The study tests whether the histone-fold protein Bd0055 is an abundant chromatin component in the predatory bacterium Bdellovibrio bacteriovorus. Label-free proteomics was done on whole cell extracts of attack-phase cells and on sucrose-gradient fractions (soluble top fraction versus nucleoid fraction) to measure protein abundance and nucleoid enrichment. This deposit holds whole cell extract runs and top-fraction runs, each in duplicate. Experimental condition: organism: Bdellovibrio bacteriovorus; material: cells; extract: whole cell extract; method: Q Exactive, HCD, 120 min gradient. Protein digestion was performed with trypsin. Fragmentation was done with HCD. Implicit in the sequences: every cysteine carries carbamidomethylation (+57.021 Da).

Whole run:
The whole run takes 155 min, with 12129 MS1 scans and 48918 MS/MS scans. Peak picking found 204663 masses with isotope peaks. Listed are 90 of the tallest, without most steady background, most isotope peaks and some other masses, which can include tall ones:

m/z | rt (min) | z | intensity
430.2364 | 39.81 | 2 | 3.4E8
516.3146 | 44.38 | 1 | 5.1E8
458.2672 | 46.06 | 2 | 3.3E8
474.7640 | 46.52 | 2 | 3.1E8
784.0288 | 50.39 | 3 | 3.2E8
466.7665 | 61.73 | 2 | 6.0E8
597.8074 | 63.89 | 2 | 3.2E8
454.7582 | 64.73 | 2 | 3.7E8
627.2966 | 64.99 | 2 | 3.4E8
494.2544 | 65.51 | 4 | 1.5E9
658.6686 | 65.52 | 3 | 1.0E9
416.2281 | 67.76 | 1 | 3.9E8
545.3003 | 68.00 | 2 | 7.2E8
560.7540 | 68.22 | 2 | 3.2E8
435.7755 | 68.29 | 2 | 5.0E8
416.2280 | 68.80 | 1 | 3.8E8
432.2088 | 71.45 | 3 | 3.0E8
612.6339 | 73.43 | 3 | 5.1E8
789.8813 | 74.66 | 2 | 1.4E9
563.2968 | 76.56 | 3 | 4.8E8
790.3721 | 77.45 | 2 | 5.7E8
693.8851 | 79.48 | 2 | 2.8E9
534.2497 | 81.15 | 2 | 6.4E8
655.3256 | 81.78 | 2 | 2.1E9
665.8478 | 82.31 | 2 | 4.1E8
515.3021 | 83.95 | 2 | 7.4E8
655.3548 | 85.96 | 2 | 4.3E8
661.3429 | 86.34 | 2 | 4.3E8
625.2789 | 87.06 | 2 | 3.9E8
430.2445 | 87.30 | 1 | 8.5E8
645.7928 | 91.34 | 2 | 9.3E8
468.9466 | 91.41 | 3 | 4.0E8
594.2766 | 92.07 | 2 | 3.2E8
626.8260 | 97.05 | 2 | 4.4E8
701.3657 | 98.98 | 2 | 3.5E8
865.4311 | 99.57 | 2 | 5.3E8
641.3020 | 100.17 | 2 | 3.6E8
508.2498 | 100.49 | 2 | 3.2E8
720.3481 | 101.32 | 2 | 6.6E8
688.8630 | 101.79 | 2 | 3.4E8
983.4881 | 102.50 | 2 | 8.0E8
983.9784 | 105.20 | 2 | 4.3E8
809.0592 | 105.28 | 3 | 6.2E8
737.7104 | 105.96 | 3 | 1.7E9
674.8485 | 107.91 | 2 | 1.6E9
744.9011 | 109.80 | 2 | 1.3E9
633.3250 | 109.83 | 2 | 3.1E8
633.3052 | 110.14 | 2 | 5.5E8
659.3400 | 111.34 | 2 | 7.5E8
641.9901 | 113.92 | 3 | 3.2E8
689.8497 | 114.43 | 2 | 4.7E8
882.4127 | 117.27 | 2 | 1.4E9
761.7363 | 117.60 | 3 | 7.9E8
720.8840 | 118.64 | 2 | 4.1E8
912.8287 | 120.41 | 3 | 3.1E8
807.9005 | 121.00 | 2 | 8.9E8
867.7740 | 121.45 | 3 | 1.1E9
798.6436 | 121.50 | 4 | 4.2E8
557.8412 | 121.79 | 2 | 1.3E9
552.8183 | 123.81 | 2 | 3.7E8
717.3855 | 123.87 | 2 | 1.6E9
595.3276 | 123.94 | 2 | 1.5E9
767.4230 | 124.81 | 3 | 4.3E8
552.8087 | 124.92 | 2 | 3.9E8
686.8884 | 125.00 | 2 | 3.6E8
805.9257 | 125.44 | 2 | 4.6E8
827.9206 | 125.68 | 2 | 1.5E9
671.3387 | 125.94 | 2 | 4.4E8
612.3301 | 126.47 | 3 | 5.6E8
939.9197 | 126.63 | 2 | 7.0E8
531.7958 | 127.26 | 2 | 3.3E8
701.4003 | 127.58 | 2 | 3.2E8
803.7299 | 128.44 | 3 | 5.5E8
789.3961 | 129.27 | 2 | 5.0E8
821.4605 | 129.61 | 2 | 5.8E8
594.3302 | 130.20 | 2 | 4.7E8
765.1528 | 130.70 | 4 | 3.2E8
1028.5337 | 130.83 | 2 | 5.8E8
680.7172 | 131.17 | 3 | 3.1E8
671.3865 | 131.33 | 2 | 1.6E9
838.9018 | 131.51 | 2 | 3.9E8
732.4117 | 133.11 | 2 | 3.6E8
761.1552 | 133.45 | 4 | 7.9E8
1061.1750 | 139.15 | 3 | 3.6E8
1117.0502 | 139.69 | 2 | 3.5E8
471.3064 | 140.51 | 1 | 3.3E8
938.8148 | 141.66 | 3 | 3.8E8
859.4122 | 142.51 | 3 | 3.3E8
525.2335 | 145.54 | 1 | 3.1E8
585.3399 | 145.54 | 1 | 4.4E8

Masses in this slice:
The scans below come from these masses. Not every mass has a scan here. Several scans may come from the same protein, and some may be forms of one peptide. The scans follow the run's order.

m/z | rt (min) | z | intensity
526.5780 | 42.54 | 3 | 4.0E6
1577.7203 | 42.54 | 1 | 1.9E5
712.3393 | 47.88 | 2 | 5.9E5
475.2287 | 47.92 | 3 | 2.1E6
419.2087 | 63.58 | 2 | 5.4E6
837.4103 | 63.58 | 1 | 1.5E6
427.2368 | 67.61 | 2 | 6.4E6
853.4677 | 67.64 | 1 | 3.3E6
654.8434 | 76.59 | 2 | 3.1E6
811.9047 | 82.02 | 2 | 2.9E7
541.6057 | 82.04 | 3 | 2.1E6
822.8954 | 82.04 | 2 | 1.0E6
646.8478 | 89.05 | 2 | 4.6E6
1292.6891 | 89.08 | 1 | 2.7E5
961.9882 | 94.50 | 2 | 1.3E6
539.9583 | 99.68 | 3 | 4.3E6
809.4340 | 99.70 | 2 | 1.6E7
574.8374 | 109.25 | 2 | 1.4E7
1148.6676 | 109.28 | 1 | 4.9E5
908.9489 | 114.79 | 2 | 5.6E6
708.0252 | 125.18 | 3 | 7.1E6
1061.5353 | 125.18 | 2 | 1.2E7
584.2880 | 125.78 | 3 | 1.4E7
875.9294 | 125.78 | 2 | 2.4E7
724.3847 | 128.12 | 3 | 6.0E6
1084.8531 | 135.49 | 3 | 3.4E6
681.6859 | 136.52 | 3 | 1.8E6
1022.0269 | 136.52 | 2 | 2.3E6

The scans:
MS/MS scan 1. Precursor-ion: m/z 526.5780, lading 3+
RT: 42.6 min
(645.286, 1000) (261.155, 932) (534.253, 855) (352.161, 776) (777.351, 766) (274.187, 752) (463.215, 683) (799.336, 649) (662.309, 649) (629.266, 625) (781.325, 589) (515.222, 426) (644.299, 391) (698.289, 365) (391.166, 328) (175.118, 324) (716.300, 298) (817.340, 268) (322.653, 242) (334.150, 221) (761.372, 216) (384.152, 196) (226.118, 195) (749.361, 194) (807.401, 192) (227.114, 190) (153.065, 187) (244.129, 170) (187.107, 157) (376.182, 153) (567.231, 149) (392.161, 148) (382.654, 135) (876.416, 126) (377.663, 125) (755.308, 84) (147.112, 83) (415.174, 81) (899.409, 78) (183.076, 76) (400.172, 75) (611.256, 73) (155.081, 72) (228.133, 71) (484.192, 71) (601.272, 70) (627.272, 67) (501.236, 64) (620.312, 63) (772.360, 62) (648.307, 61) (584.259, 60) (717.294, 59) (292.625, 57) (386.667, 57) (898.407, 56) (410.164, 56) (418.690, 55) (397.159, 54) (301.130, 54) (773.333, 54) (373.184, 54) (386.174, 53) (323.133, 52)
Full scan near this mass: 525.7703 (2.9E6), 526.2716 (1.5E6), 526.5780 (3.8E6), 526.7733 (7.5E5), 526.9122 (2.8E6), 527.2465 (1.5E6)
Ion assignments: 147.112: y1; 187.107: a2; 228.133: int(VQ); 244.129: y2-17; 261.155: y2; 301.130: int(HY); 322.653: y6-18^2; 334.150: b3-18; 352.161: b3; 376.182: y3; 400.172: b7-18^2; 415.174: int(HYN); 463.215: y4; 515.222: b4; 534.253: y5; 601.272: a5; 611.256: b5-18; 629.266: b5; 644.299: y6-18; 645.286: y6-17; 662.309: y6; 698.289: b6-18; 716.300: b6; 761.372: y7; 799.336: b7-18; 817.340: b7; 898.407: b8-18
Putative IDs:
#1 DVHYNSTVQASDNK 0.99
From: VWFA domain-containing protein (Bd0625, Q6MQ58)

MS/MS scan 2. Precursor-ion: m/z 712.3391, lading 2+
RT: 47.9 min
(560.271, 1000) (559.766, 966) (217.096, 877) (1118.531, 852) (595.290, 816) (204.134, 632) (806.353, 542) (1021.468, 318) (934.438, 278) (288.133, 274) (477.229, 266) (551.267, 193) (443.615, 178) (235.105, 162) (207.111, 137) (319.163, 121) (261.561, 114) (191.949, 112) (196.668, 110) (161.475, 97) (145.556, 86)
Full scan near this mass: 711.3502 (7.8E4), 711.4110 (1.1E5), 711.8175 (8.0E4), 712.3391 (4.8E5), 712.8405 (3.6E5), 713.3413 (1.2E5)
Ion assignments: 204.134: y2; 207.111: a2; 217.096: b2-18; 235.105: b2; 288.133: b3-18; 319.163: y3; 477.229: y5; 551.267: y11-17^2; 559.766: y11^2; 560.271: y11^2 M+1; 595.290: y12^2; 806.353: y8; 934.438: y9; 1021.468: y10; 1118.531: y11
Putative IDs:
#1 FSAPSKDDVGTDGK 0.99
From: VWFA domain-containing protein (Bd0625, Q6MQ58)

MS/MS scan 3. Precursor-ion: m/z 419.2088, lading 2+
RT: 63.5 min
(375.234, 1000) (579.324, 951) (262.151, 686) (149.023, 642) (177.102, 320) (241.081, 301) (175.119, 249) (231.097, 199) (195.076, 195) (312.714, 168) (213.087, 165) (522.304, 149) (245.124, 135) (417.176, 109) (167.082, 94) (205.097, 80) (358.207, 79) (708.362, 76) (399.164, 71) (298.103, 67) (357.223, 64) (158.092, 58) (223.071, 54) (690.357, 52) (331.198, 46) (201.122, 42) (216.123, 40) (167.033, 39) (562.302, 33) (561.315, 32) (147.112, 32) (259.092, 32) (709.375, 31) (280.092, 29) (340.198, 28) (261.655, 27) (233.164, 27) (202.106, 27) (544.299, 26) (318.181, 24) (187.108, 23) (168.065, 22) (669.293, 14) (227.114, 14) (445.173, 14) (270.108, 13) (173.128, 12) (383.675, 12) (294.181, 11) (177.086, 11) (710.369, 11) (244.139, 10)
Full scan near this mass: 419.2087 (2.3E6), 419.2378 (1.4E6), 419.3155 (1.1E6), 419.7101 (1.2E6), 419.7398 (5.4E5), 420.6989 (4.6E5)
Ion assignments: 158.092: y1-17; 173.128: int(LS-28); 175.119: y1; 177.102: int(GF-28); 201.122: int(LS); 205.097: int(GF); 231.097: a2; 241.081: b2-18; 244.139: y2-18; 245.124: y2-17; 259.092: b2; 261.655: y4^2; 262.151: y2; 298.103: b3-18; 318.181: int(GFL); 357.223: y3-18; 358.207: y3-17; 375.234: y3; 445.173: b4-18; 522.304: y4; 561.315: y5-18; 562.302: y5-17; 579.324: y5; 690.357: y6-18; 708.362: y6
Putative IDs:
#1 EEGFLSR 0.99
From: VWFA domain-containing protein (Bd0625, Q6MQ58)

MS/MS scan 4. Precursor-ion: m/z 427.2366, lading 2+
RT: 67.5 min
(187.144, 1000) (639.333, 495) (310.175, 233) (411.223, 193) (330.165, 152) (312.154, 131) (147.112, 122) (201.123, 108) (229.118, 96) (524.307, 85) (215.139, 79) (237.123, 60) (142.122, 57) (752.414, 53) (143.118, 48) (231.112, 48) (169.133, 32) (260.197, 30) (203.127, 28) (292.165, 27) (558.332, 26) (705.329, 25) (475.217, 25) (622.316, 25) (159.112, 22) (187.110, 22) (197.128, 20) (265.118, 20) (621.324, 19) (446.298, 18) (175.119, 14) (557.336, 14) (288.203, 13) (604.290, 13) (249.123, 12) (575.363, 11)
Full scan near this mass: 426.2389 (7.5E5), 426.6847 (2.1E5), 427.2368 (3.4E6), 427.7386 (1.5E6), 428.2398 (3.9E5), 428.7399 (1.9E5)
Ion assignments: 147.112: y1; 187.144: a2; 197.128: b2-18; 201.123: int(ID-28); 215.139: b2; 229.118: int(ID); 237.123: int(TY-28); 265.118: int(TY); 292.165: y2-18; 310.175: y2; 312.154: b3-18; 330.165: b3; 411.223: y3; 524.307: y4; 621.324: y5-18; 639.333: y5; 752.414: y6
Putative IDs:
#1 TIDITYK 0.99
From: VWFA domain-containing protein (Bd0625, Q6MQ58)

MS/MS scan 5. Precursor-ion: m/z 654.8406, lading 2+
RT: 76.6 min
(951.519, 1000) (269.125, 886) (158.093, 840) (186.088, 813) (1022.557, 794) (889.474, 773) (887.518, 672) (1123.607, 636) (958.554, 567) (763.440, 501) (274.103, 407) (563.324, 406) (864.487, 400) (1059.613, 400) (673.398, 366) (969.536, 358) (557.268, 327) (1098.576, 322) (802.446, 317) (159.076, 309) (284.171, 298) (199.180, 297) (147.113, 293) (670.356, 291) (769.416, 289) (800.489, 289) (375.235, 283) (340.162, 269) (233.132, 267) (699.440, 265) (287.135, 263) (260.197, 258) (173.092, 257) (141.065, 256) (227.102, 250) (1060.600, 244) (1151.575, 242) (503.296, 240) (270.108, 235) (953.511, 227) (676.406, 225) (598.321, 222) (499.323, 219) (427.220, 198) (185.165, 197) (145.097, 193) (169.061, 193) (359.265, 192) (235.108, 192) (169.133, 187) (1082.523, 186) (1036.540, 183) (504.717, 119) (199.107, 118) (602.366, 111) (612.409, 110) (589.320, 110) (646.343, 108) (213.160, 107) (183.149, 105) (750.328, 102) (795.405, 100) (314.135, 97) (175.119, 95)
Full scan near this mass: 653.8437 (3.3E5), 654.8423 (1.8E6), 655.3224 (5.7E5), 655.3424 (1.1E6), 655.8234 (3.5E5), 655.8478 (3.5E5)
Ion assignments: 141.065: int(AS-18); 145.097: int(AT-28); 147.113: y1; 158.093: a2; 159.076: int(AS); 169.061: b2-17; 173.092: int(AT); 185.165: int(VL-28); 186.088: b2; 213.160: int(VL); 260.197: y2; 269.125: b3-18; 270.108: b3-17; 287.135: b3; 340.162: b4-18; 359.265: y3; 499.323: y5-64; 563.324: y5; 612.409: y6-64; 676.406: y6; 699.440: y7-64; 763.440: y7; 800.489: y8-64; 864.487: y8; 887.518: y9-64; 951.519: y9; 958.554: y10-64; 1022.557: y10; 1123.607: y11
Putative IDs:
#1 NATASTSLGM(ox)VLK 0.90
From: VWFA domain-containing protein (Bd0625, Q6MQ58)
Further peaks fit a co-eluting peptide: LPESLVLGTDHK, 2+, precursor 654.86. Ions: 284.171: y2; 427.220: b4; 557.268: y5; 670.356: y6; 769.416: y7; 969.536: y9; 1098.576: y10

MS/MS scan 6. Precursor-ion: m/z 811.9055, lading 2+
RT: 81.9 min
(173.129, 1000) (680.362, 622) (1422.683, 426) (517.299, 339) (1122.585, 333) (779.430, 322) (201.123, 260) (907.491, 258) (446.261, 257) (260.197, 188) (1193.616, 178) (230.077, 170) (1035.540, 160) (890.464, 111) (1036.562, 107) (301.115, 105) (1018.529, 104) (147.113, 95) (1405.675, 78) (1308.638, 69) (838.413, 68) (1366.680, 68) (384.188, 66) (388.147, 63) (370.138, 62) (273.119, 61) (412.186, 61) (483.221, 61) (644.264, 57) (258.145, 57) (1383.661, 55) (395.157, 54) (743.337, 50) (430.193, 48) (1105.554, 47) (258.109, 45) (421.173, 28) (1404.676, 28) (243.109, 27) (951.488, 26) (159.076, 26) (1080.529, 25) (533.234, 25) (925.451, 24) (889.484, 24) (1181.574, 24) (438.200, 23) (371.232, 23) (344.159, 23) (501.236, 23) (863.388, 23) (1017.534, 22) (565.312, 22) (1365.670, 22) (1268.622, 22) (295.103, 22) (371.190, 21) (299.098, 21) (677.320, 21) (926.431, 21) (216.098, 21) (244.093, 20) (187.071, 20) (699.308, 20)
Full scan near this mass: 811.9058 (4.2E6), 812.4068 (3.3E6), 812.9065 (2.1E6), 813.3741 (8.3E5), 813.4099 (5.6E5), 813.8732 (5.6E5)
Ion assignments: 147.113: y1; 159.076: int(AS); 173.129: a2; 187.071: int(DA); 201.123: b2; 216.098: int(SQ); 230.077: int(GGD); 244.093: int(GDA); 258.109: int(AGE); 258.145: b3; 260.197: y2; 301.115: int(GGDA); 344.159: int(SQQ); 371.190: int(AGEL); 371.232: y3-18; 412.186: b5-18; 421.173: int(YAGE); 430.193: b5; 446.261: y4; 483.221: b6-18; 501.236: b6; 517.299: y5; 680.362: y6; 779.430: y7; 889.484: y8-18; 890.464: y8-17; 907.491: y8; 926.431: b10-17; 1017.534: y9-18; 1018.529: y9-17; 1035.540: y9; 1105.554: y10-17; 1122.585: y10; 1193.616: y11; 1308.638: y12; 1365.670: y13; 1404.676: y14-18; 1422.683: y14
Putative IDs:
#1 SIGGDASQQVYAGELK 0.99
From: VWFA domain-containing protein (Bd0625, Q6MQ58)

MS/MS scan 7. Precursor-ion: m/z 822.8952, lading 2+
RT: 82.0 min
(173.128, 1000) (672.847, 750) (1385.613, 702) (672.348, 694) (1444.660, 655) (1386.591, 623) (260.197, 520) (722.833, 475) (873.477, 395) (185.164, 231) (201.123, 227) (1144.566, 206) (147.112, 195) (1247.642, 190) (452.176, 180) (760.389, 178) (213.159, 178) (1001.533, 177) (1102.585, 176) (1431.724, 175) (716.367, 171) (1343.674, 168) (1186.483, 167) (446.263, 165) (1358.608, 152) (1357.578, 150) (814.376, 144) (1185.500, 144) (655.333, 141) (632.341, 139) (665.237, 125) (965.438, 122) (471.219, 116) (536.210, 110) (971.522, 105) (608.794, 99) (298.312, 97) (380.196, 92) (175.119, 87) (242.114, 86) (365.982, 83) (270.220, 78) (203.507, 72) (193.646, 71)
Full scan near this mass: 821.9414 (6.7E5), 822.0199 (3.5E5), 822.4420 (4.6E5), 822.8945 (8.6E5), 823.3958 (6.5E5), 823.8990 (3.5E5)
Ion assignments: 147.112: y1; 173.128: a2; 201.123: b2; 260.197: y2; 446.263: y4; 452.176: b5; 722.833: y14^2; 814.376: prec-17^2; 965.438: b10; 1385.613: b14; 1444.660: y14
Putative IDs:
#1 SIGGDASQQVYAGELK plus a sodium ion in place of a proton (+21.982 Da), site not determined 0.40
From: VWFA domain-containing protein (Bd0625, Q6MQ58), if the peptide is right

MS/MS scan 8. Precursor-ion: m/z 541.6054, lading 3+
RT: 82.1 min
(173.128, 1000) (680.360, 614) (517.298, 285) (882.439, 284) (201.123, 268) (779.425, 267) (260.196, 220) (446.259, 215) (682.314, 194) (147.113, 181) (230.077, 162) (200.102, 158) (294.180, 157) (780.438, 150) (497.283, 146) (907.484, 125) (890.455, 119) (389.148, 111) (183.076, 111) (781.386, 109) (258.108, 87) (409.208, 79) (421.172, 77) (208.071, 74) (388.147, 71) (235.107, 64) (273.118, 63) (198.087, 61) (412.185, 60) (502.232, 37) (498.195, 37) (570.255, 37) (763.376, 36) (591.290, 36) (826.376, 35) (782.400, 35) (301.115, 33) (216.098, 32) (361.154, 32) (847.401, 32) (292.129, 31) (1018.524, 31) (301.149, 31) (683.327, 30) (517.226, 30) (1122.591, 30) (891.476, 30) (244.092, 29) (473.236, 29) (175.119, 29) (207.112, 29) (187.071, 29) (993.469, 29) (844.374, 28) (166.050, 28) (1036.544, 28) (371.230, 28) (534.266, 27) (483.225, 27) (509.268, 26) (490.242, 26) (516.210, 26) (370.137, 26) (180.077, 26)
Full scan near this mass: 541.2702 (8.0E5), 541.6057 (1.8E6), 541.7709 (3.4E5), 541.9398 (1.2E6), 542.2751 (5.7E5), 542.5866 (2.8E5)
Same neutral mass as scan 6, at another charge and at about the same time. Shared peaks include scan 6's y1, y2, y4, y5, y6, y7, y8 and y10.
Ion assignments: 147.113: y1; 173.128: a2; 187.071: int(DA); 198.087: int(SQ-18); 201.123: b2; 207.112: int(YA-28); 216.098: int(SQ); 230.077: int(GGD); 235.107: int(YA); 244.092: int(GDA); 258.108: int(AGE); 260.196: y2; 292.129: int(YAG); 301.115: int(GGDA); 371.230: y3-18; 412.185: b5-18; 421.172: int(YAGE); 446.259: y4; 483.225: b6-18; 509.268: y9-18^2; 517.298: y5; 570.255: b7-18; 680.360: y6; 683.327: y13^2; 779.425: y7; 826.376: b9-18; 844.374: b9; 890.455: y8-17; 907.484: y8; 1018.524: y9-17; 1122.591: y10
Putative IDs:
#1 SIGGDASQQVYAGELK 0.99
From: VWFA domain-containing protein (Bd0625, Q6MQ58)
Further peaks fit a co-eluting peptide: AQTVCLDFK, 2+, precursor 541.27. Ions: 200.102: b2; 294.180: y2; 301.149: b3; 409.208: y3; 781.386: y6; 882.439: y7

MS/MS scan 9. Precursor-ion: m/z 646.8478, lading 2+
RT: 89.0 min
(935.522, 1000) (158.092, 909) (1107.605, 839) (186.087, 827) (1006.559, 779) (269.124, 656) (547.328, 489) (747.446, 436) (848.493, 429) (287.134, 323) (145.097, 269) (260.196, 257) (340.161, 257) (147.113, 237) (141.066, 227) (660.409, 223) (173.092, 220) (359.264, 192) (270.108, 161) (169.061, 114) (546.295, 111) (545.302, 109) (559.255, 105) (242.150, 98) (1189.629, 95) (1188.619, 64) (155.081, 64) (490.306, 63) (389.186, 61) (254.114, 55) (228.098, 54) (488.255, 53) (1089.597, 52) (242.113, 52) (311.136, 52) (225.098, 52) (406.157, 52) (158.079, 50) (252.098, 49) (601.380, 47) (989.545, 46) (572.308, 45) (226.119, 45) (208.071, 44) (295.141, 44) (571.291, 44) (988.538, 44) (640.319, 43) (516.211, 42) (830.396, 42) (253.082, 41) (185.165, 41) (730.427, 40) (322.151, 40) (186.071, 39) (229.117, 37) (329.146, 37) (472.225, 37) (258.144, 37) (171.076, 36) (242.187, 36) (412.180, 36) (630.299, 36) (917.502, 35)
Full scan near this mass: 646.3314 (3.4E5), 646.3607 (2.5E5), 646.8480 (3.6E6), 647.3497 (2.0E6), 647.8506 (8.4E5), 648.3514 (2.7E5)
Against scan 5, the neutral mass is about 15.99 Da lighter. Recurring here: that scan's b2, b3, y1, y2 and y3. Shifted by that mass: that scan's y5 to 547.328, y6 to 660.409, y7 to 747.446, y8 to 848.493, y9 to 935.522.
Ion assignments: 145.097: int(AT-28); 147.113: y1; 155.081: int(AT-18); 158.092: a2; 169.061: b2-17; 173.092: int(AT); 186.087: b2; 242.187: y2-18; 258.144: int(SLG); 260.196: y2; 269.124: b3-18; 270.108: b3-17; 287.134: b3; 340.161: b4-18; 359.264: y3; 389.186: int(SLGM); 490.306: y4; 545.302: y11-18^2; 547.328: y5; 660.409: y6; 747.446: y7; 848.493: y8; 935.522: y9; 1006.559: y10; 1089.597: y11-18; 1107.605: y11
Putative IDs:
#1 NATASTSLGMVLK 0.99
From: VWFA domain-containing protein (Bd0625, Q6MQ58)

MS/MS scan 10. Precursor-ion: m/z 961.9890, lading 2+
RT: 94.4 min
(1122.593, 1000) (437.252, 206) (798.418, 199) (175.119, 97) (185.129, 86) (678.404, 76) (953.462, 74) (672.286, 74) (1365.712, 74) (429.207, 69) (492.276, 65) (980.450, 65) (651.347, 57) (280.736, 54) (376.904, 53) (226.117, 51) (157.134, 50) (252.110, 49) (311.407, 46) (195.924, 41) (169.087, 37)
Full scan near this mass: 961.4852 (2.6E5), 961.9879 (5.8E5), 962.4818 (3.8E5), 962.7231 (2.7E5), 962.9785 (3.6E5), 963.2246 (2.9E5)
Ion assignments: 157.134: a2; 175.119: y1; 185.129: b2; 226.117: int(PQ); 437.252: y3; 651.347: y5; 672.286: b6; 798.418: y6; 1122.593: y9; 1365.712: y11
Putative IDs:
#1 ALENEDKPQVFVDYVR isolated at M+1 0.99
From: VWFA domain-containing protein (Bd0625, Q6MQ58)

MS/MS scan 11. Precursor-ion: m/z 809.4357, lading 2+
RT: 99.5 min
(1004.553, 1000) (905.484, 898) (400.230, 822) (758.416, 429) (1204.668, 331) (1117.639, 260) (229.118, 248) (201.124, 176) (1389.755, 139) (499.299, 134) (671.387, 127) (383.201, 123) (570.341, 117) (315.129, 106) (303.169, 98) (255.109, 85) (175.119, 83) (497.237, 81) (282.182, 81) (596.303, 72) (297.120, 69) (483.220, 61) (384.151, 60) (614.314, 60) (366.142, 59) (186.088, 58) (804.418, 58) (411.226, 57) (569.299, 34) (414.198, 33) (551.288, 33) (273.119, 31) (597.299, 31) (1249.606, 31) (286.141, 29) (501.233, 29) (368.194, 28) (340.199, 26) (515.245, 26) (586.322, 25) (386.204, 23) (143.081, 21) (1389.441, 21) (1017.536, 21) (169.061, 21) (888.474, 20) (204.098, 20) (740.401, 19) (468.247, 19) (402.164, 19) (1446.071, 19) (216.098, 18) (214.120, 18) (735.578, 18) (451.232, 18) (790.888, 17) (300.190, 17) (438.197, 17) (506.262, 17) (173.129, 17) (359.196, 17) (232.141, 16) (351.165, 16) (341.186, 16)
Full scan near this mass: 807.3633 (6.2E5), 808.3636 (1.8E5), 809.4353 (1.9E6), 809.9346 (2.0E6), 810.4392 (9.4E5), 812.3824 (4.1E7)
Ion assignments: 175.119: y1; 186.088: int(GQ); 201.124: a2; 216.098: int(QS); 229.118: b2; 232.141: y2; 255.109: int(GQS-18); 273.119: int(GQS); 282.182: int(SIV-18); 286.141: b3; 297.120: int(EGQ-18); 300.190: int(SIV); 315.129: int(EGQ); 359.196: int(STAV); 383.201: y4-17; 386.204: a4; 400.230: y4; 402.164: int(EGQS); 414.198: b4; 483.220: b5-18; 499.299: y5; 501.233: b5; 570.341: y6; 586.322: a6; 596.303: b6-18; 614.314: b6; 671.387: y7; 740.401: y8-18; 758.416: y8; 905.484: y9; 1004.553: y10; 1117.639: y11; 1204.668: y12; 1389.755: y14
Putative IDs:
#1 VEGQSIVFSTAVPAGR 0.99
From: VWFA domain-containing protein (Bd0625, Q6MQ58)

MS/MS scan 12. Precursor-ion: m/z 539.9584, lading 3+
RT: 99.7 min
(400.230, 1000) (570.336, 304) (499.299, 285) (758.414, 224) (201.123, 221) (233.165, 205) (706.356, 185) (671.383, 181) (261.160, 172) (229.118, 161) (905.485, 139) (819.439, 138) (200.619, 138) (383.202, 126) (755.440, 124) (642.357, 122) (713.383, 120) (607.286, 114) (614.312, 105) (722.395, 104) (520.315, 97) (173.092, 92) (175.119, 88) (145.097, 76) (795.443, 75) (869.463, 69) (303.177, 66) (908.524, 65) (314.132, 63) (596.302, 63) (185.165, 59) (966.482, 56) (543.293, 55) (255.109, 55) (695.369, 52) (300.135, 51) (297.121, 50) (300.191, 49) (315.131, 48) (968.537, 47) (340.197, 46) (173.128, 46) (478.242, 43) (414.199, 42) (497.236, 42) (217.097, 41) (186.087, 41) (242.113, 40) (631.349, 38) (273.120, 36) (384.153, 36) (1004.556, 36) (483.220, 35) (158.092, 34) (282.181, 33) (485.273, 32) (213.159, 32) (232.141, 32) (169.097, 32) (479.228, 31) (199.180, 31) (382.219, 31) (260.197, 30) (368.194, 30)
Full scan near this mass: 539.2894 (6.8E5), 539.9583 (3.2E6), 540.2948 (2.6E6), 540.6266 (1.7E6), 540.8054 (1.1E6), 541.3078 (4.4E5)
The same neutral mass as scan 11, in a different charge state and at about the same time. Shared peaks include scan 11's y2, y4, y5, y6, y7, y8, y9 and y10.
Ion assignments: 145.097: int(TA-28); 158.092: y1-17; 169.097: int(PA); 173.092: int(TA); 175.119: y1; 185.165: int(IV-28); 186.087: int(GQ); 200.619: y4^2; 201.123: a2; 213.159: int(IV); 229.118: b2; 232.141: y2; 255.109: int(GQS-18); 273.120: int(GQS); 282.181: int(SIV-18); 297.121: int(EGQ-18); 300.191: int(SIV); 303.177: y3; 315.131: int(EGQ); 382.219: y4-18; 383.202: y4-17; 400.230: y4; 414.199: b4; 483.220: b5-18; 499.299: y5; 570.336: y6; 596.302: b6-18; 614.312: b6; 671.383: y7; 713.383: b7; 758.414: y8; 905.485: y9; 1004.556: y10
Putative IDs:
#1 VEGQSIVFSTAVPAGR 0.99
From: VWFA domain-containing protein (Bd0625, Q6MQ58)

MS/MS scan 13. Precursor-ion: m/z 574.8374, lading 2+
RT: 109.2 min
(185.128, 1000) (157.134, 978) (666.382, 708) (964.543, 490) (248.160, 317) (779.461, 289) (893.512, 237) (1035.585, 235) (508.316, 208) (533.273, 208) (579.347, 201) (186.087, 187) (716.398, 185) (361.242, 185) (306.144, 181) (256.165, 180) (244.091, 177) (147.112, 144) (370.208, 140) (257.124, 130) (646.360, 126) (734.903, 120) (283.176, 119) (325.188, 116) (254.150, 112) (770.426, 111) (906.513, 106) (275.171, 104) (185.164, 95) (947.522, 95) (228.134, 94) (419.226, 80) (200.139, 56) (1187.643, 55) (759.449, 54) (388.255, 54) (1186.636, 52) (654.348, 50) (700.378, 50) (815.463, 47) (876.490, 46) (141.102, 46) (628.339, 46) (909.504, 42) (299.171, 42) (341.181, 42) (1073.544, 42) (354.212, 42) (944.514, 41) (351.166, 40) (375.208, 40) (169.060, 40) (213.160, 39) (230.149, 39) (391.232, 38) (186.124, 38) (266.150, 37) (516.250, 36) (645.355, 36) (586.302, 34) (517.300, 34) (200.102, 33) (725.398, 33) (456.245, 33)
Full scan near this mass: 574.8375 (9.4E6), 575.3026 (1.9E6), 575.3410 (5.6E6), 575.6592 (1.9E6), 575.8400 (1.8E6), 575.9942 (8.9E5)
Ion assignments: 147.112: y1; 157.134: a2; 185.128: b2; 186.087: int(AN); 200.139: int(NL-28); 228.134: int(NL); 230.149: y2-18; 248.160: y2; 256.165: b3; 257.124: int(AAN); 299.171: int(ANL); 306.144: int(SAF); 361.242: y3; 370.208: b4; 419.226: int(LSAF); 508.316: y4; 579.347: y5; 666.382: y6; 770.426: b8-18; 779.461: y7; 876.490: y8-17; 893.512: y8; 947.522: y9-17; 964.543: y9; 1035.585: y10
Putative IDs:
#1 LAANLSAFITK 0.99
From: VWFA domain-containing protein (Bd0625, Q6MQ58)

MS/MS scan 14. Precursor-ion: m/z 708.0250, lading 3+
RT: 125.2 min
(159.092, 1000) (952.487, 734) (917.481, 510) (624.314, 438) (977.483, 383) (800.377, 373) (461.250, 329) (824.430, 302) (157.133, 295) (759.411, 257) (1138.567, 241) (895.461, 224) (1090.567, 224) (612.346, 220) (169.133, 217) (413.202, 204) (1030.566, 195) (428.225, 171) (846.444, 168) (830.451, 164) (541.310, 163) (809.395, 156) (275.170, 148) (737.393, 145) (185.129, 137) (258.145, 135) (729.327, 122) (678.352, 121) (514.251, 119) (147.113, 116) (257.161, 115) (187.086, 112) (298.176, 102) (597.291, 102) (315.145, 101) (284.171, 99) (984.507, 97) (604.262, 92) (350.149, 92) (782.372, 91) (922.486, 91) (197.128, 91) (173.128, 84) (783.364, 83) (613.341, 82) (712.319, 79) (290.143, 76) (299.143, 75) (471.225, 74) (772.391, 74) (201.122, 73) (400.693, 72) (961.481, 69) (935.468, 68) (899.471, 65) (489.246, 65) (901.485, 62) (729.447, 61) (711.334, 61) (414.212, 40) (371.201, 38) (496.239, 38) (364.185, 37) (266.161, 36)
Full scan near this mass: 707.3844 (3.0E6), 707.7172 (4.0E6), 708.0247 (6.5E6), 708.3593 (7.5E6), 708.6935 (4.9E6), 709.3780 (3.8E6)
Ion assignments: 147.113: y1; 157.133: a2; 159.092: immonium W; 169.133: int(PV-28); 173.128: int(VT-28); 185.129: b2; 197.128: int(PV); 201.122: int(VT); 257.161: y2-18; 258.145: y2-17; 275.170: y2; 298.176: int(PVT); 315.145: int(WQ); 350.149: int(YW); 364.185: int(SIY); 413.202: int(PVTD); 461.250: y3; 514.251: int(PVTDT); 624.314: y4; 737.393: y5; 824.430: y6; 895.461: y7; 935.468: y8-17; 952.487: y8; 984.507: b10; 1138.567: y9
Putative IDs:
#1 ALPVTDTTNAWGASIYWQK 0.99
From: VWFA domain-containing protein (Bd0625, Q6MQ58)

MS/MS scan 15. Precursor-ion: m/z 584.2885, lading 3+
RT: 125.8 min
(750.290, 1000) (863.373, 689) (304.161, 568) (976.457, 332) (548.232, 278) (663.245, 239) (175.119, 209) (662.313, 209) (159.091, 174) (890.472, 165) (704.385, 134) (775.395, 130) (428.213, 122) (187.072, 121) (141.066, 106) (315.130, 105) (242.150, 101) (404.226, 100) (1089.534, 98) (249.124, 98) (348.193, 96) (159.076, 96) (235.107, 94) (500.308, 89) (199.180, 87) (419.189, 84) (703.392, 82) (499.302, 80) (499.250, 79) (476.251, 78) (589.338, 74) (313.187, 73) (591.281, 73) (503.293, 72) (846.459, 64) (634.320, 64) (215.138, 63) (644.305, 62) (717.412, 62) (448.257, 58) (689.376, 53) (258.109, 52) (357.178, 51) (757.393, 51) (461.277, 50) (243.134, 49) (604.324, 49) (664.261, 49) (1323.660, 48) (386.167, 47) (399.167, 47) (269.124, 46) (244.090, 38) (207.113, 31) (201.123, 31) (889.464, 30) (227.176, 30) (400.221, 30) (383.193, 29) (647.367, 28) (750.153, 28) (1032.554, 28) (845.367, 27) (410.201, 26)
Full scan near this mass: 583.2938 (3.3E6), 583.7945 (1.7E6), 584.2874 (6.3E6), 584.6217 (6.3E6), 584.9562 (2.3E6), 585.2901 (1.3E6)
Ion assignments: 159.076: a2; 175.119: y1; 187.072: b2; 199.180: int(II-28); 201.123: int(IS); 207.113: int(AY-28); 227.176: int(II); 235.107: int(AY); 242.150: int(AGI); 244.090: int(DAG); 258.109: b3; 304.161: y2; 313.187: int(AGIA); 315.130: b4; 348.193: int(IAY); 357.178: int(DAGI); 400.221: a5; 410.201: b5-18; 419.189: y3; 428.213: b5; 461.277: int(IAYI); 499.250: b6; 548.232: y4; 634.320: a7; 644.305: b7-18; 662.313: b7; 750.290: y6; 757.393: b8-18; 775.395: b8; 845.367: y7-18; 863.373: y7; 976.457: y8; 1089.534: y9
Putative IDs:
#1 ADAGIAYIIISDEDER 0.99
From: VWFA domain-containing protein (Bd0625, Q6MQ58)

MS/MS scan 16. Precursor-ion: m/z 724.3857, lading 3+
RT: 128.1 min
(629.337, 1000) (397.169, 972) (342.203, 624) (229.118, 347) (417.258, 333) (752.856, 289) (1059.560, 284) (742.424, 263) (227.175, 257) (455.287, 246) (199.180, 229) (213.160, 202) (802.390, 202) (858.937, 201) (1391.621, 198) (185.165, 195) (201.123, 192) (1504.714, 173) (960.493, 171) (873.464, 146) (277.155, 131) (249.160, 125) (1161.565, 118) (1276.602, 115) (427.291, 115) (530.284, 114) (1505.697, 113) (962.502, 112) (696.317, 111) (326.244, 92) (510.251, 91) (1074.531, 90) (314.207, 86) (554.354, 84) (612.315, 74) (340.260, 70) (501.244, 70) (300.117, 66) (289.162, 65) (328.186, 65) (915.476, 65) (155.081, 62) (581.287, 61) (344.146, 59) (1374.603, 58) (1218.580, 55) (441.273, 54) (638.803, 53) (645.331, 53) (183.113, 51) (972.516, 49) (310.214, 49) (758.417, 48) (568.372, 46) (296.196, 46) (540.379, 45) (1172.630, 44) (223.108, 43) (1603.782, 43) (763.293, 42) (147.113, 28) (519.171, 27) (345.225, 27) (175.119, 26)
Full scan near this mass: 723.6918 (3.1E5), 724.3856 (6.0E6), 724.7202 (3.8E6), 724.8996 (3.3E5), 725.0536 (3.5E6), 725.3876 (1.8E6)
Ion assignments: 147.113: y1; 185.165: int(LV-28); 199.180: int(II-28); 201.123: a2; 213.160: int(LV); 227.175: int(II); 229.118: b2; 314.207: a3; 326.244: int(ILV); 328.186: int(VID); 340.260: int(IIL); 342.203: b3; 344.146: int(IDD); 417.258: y3; 427.291: a4; 441.273: int(LVID); 455.287: b4; 540.379: a5; 568.372: b5; 581.287: y10^2; 612.315: y5-17; 629.337: y5; 638.803: y11^2; 696.317: y12^2; 742.424: y6; 752.856: y13^2; 802.390: y14^2; 858.937: y15^2; 873.464: y7; 915.476: y16^2; 960.493: y8; 1074.531: y9; 1161.565: y10; 1276.602: y11; 1374.603: y12-17; 1391.621: y12; 1504.714: y13; 1603.782: y14
Putative IDs:
#1 LDIILVIDDSNSMLPDNRK 0.99
From: VWFA domain-containing protein (Bd0625, Q6MQ58)

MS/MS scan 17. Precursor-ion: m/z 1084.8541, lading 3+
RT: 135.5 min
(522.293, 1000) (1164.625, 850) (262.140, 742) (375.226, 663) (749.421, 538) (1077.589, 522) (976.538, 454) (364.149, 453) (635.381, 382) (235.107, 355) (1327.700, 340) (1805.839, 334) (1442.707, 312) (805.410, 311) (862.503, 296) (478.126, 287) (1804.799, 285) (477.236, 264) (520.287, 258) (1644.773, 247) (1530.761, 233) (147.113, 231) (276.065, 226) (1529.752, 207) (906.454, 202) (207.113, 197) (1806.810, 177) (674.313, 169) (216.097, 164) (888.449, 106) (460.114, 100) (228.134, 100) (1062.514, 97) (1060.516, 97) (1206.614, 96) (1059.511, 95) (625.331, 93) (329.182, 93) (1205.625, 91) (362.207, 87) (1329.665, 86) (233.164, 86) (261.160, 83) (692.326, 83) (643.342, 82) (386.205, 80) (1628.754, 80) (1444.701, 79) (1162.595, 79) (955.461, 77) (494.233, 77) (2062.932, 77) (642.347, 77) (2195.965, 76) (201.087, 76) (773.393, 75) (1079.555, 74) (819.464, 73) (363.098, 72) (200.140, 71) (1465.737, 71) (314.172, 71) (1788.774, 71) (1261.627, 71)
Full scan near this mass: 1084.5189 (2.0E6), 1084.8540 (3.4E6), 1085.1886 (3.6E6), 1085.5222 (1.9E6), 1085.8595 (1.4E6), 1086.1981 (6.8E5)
Ion assignments: 147.113: y1; 200.140: int(NL-28); 201.087: int(AE); 207.113: a2; 216.097: int(SQ); 228.134: int(NL); 233.164: int(LF-28); 235.107: b2; 261.160: int(LF); 262.140: y2; 276.065: int(CD); 314.172: int(AEL); 329.182: int(LSQ); 363.098: int(CDS); 364.149: b3; 375.226: y3; 477.236: b4; 478.126: int(CDSD); 522.293: y4; 635.381: y5; 674.313: b6-18; 692.326: b6; 749.421: y6; 805.410: b7; 862.503: y7; 888.449: b8-18; 906.454: b8; 976.538: y8; 1059.511: b11-18; 1060.516: b11-18 M+1; 1077.589: y9; 1164.625: y10; 1327.700: y11; 1442.707: y12; 1444.701: y27^2; 1529.752: y13; 1530.761: y13 M+1; 1644.773: y14; 1804.799: y15
Putative IDs:
#1 YAELSQLTGGGIGSICDSDYSTNLNLFIDK isolated at M+1 0.99
From: VWFA domain-containing protein (Bd0625, Q6MQ58)

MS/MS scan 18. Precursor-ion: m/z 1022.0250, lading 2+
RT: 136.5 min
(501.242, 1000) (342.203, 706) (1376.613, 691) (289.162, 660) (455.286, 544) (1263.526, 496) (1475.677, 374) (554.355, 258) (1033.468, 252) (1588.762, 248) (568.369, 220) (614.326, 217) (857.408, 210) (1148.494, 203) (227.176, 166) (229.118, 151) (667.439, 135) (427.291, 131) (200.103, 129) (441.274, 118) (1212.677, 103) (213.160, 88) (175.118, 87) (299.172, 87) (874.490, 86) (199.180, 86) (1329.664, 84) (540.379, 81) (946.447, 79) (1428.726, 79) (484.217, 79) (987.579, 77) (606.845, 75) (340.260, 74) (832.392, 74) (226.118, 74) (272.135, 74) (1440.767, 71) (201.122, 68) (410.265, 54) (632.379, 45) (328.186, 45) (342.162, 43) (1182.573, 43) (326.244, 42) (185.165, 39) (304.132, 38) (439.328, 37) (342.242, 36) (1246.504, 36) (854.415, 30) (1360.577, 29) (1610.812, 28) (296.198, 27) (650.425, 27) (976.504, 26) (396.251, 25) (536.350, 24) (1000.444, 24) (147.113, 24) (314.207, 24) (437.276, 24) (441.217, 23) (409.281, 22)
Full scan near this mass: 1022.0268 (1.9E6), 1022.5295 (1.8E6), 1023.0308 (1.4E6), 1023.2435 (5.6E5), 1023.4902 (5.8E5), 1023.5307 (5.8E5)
Compared with scan 16, this peptide measures about 128.10 Da lighter. Shared peaks include that scan's b2, b3, b4 and b5. Shifted by that mass: that scan's y3 to 289.162 (y2 here), y5 to 501.242 (y4 here), y6 to 614.326 (y5 here), y8 to 832.392 (y7 here), y9 to 946.447 (y8 here).
Ion assignments: 175.118: y1; 185.165: int(LV-28); 199.180: int(II-28); 201.122: a2; 213.160: int(LV); 227.176: int(II); 229.118: b2; 272.135: y2-17; 289.162: y2; 314.207: a3; 326.244: int(ILV); 328.186: int(VID); 340.260: int(IIL); 342.203: b3; 427.291: a4; 437.276: b4-18; 439.328: int(IILV); 441.274: int(LVID); 455.286: b4; 484.217: y4-17; 501.242: y4; 540.379: a5; 568.369: b5; 614.326: y5; 667.439: b6; 832.392: y7; 946.447: y8; 1033.468: y9; 1148.494: y10; 1246.504: y11-17; 1263.526: y11; 1376.613: y12; 1475.677: y13; 1588.762: y14
Putative IDs:
#1 LDIILVIDDSNSMLPDNR 0.99
From: VWFA domain-containing protein (Bd0625, Q6MQ58)

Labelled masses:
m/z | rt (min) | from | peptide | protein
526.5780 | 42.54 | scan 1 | DVHYNSTVQASDNK | VWFA domain-containing protein (Q6MQ58)
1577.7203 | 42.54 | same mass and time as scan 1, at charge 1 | DVHYNSTVQASDNK | VWFA domain-containing protein (Q6MQ58)
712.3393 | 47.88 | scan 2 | FSAPSKDDVGTDGK | VWFA domain-containing protein (Q6MQ58)
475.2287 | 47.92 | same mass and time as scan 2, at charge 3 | FSAPSKDDVGTDGK | VWFA domain-containing protein (Q6MQ58)
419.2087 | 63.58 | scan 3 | EEGFLSR | VWFA domain-containing protein (Q6MQ58)
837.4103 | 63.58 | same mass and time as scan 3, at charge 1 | EEGFLSR | VWFA domain-containing protein (Q6MQ58)
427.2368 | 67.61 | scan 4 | TIDITYK | VWFA domain-containing protein (Q6MQ58)
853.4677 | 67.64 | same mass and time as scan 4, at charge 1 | TIDITYK | VWFA domain-containing protein (Q6MQ58)
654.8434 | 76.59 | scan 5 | NATASTSLGM(ox)VLK | VWFA domain-containing protein (Q6MQ58)
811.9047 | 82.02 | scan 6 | SIGGDASQQVYAGELK | VWFA domain-containing protein (Q6MQ58)
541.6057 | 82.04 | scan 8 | SIGGDASQQVYAGELK | VWFA domain-containing protein (Q6MQ58)
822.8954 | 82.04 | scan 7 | SIGGDASQQVYAGELK with a sodium ion in place of a proton (+21.982 Da); the site is not settled (only a guess) | VWFA domain-containing protein (Q6MQ58), if the peptide is right
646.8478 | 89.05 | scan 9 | NATASTSLGMVLK | VWFA domain-containing protein (Q6MQ58)
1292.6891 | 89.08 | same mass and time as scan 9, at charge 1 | NATASTSLGMVLK | VWFA domain-containing protein (Q6MQ58)
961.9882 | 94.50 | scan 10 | ALENEDKPQVFVDYVR isolated at M+1 | VWFA domain-containing protein (Q6MQ58)
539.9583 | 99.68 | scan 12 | VEGQSIVFSTAVPAGR | VWFA domain-containing protein (Q6MQ58)
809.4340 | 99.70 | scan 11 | VEGQSIVFSTAVPAGR | VWFA domain-containing protein (Q6MQ58)
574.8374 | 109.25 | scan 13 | LAANLSAFITK | VWFA domain-containing protein (Q6MQ58)
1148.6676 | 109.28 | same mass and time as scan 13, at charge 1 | LAANLSAFITK | VWFA domain-containing protein (Q6MQ58)
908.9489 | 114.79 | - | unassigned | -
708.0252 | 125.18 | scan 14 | ALPVTDTTNAWGASIYWQK | VWFA domain-containing protein (Q6MQ58)
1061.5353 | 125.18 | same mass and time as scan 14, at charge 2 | ALPVTDTTNAWGASIYWQK | VWFA domain-containing protein (Q6MQ58)
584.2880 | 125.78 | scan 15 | ADAGIAYIIISDEDER | VWFA domain-containing protein (Q6MQ58)
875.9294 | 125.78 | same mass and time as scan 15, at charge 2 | ADAGIAYIIISDEDER | VWFA domain-containing protein (Q6MQ58)
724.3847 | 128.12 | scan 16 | LDIILVIDDSNSMLPDNRK | VWFA domain-containing protein (Q6MQ58)
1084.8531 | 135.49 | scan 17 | YAELSQLTGGGIGSICDSDYSTNLNLFIDK isolated at M+1 | VWFA domain-containing protein (Q6MQ58)
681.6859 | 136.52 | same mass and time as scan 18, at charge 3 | LDIILVIDDSNSMLPDNR | VWFA domain-containing protein (Q6MQ58)
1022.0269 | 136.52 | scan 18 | LDIILVIDDSNSMLPDNR | VWFA domain-containing protein (Q6MQ58)

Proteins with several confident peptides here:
- Scans 1, 2, 3, 4, 5, 6, 8, 9, 10, 11, 12, 13, 14, 15, 16, 17 and 18: 14 peptides of VWFA domain-containing protein (Bd0625, Q6MQ58). These scans cover residues 45-58, 72-115, 132-163, 217-264, 304-333, 366-388 and 408-414 of its 423 residues. Scan 7 may belong here too.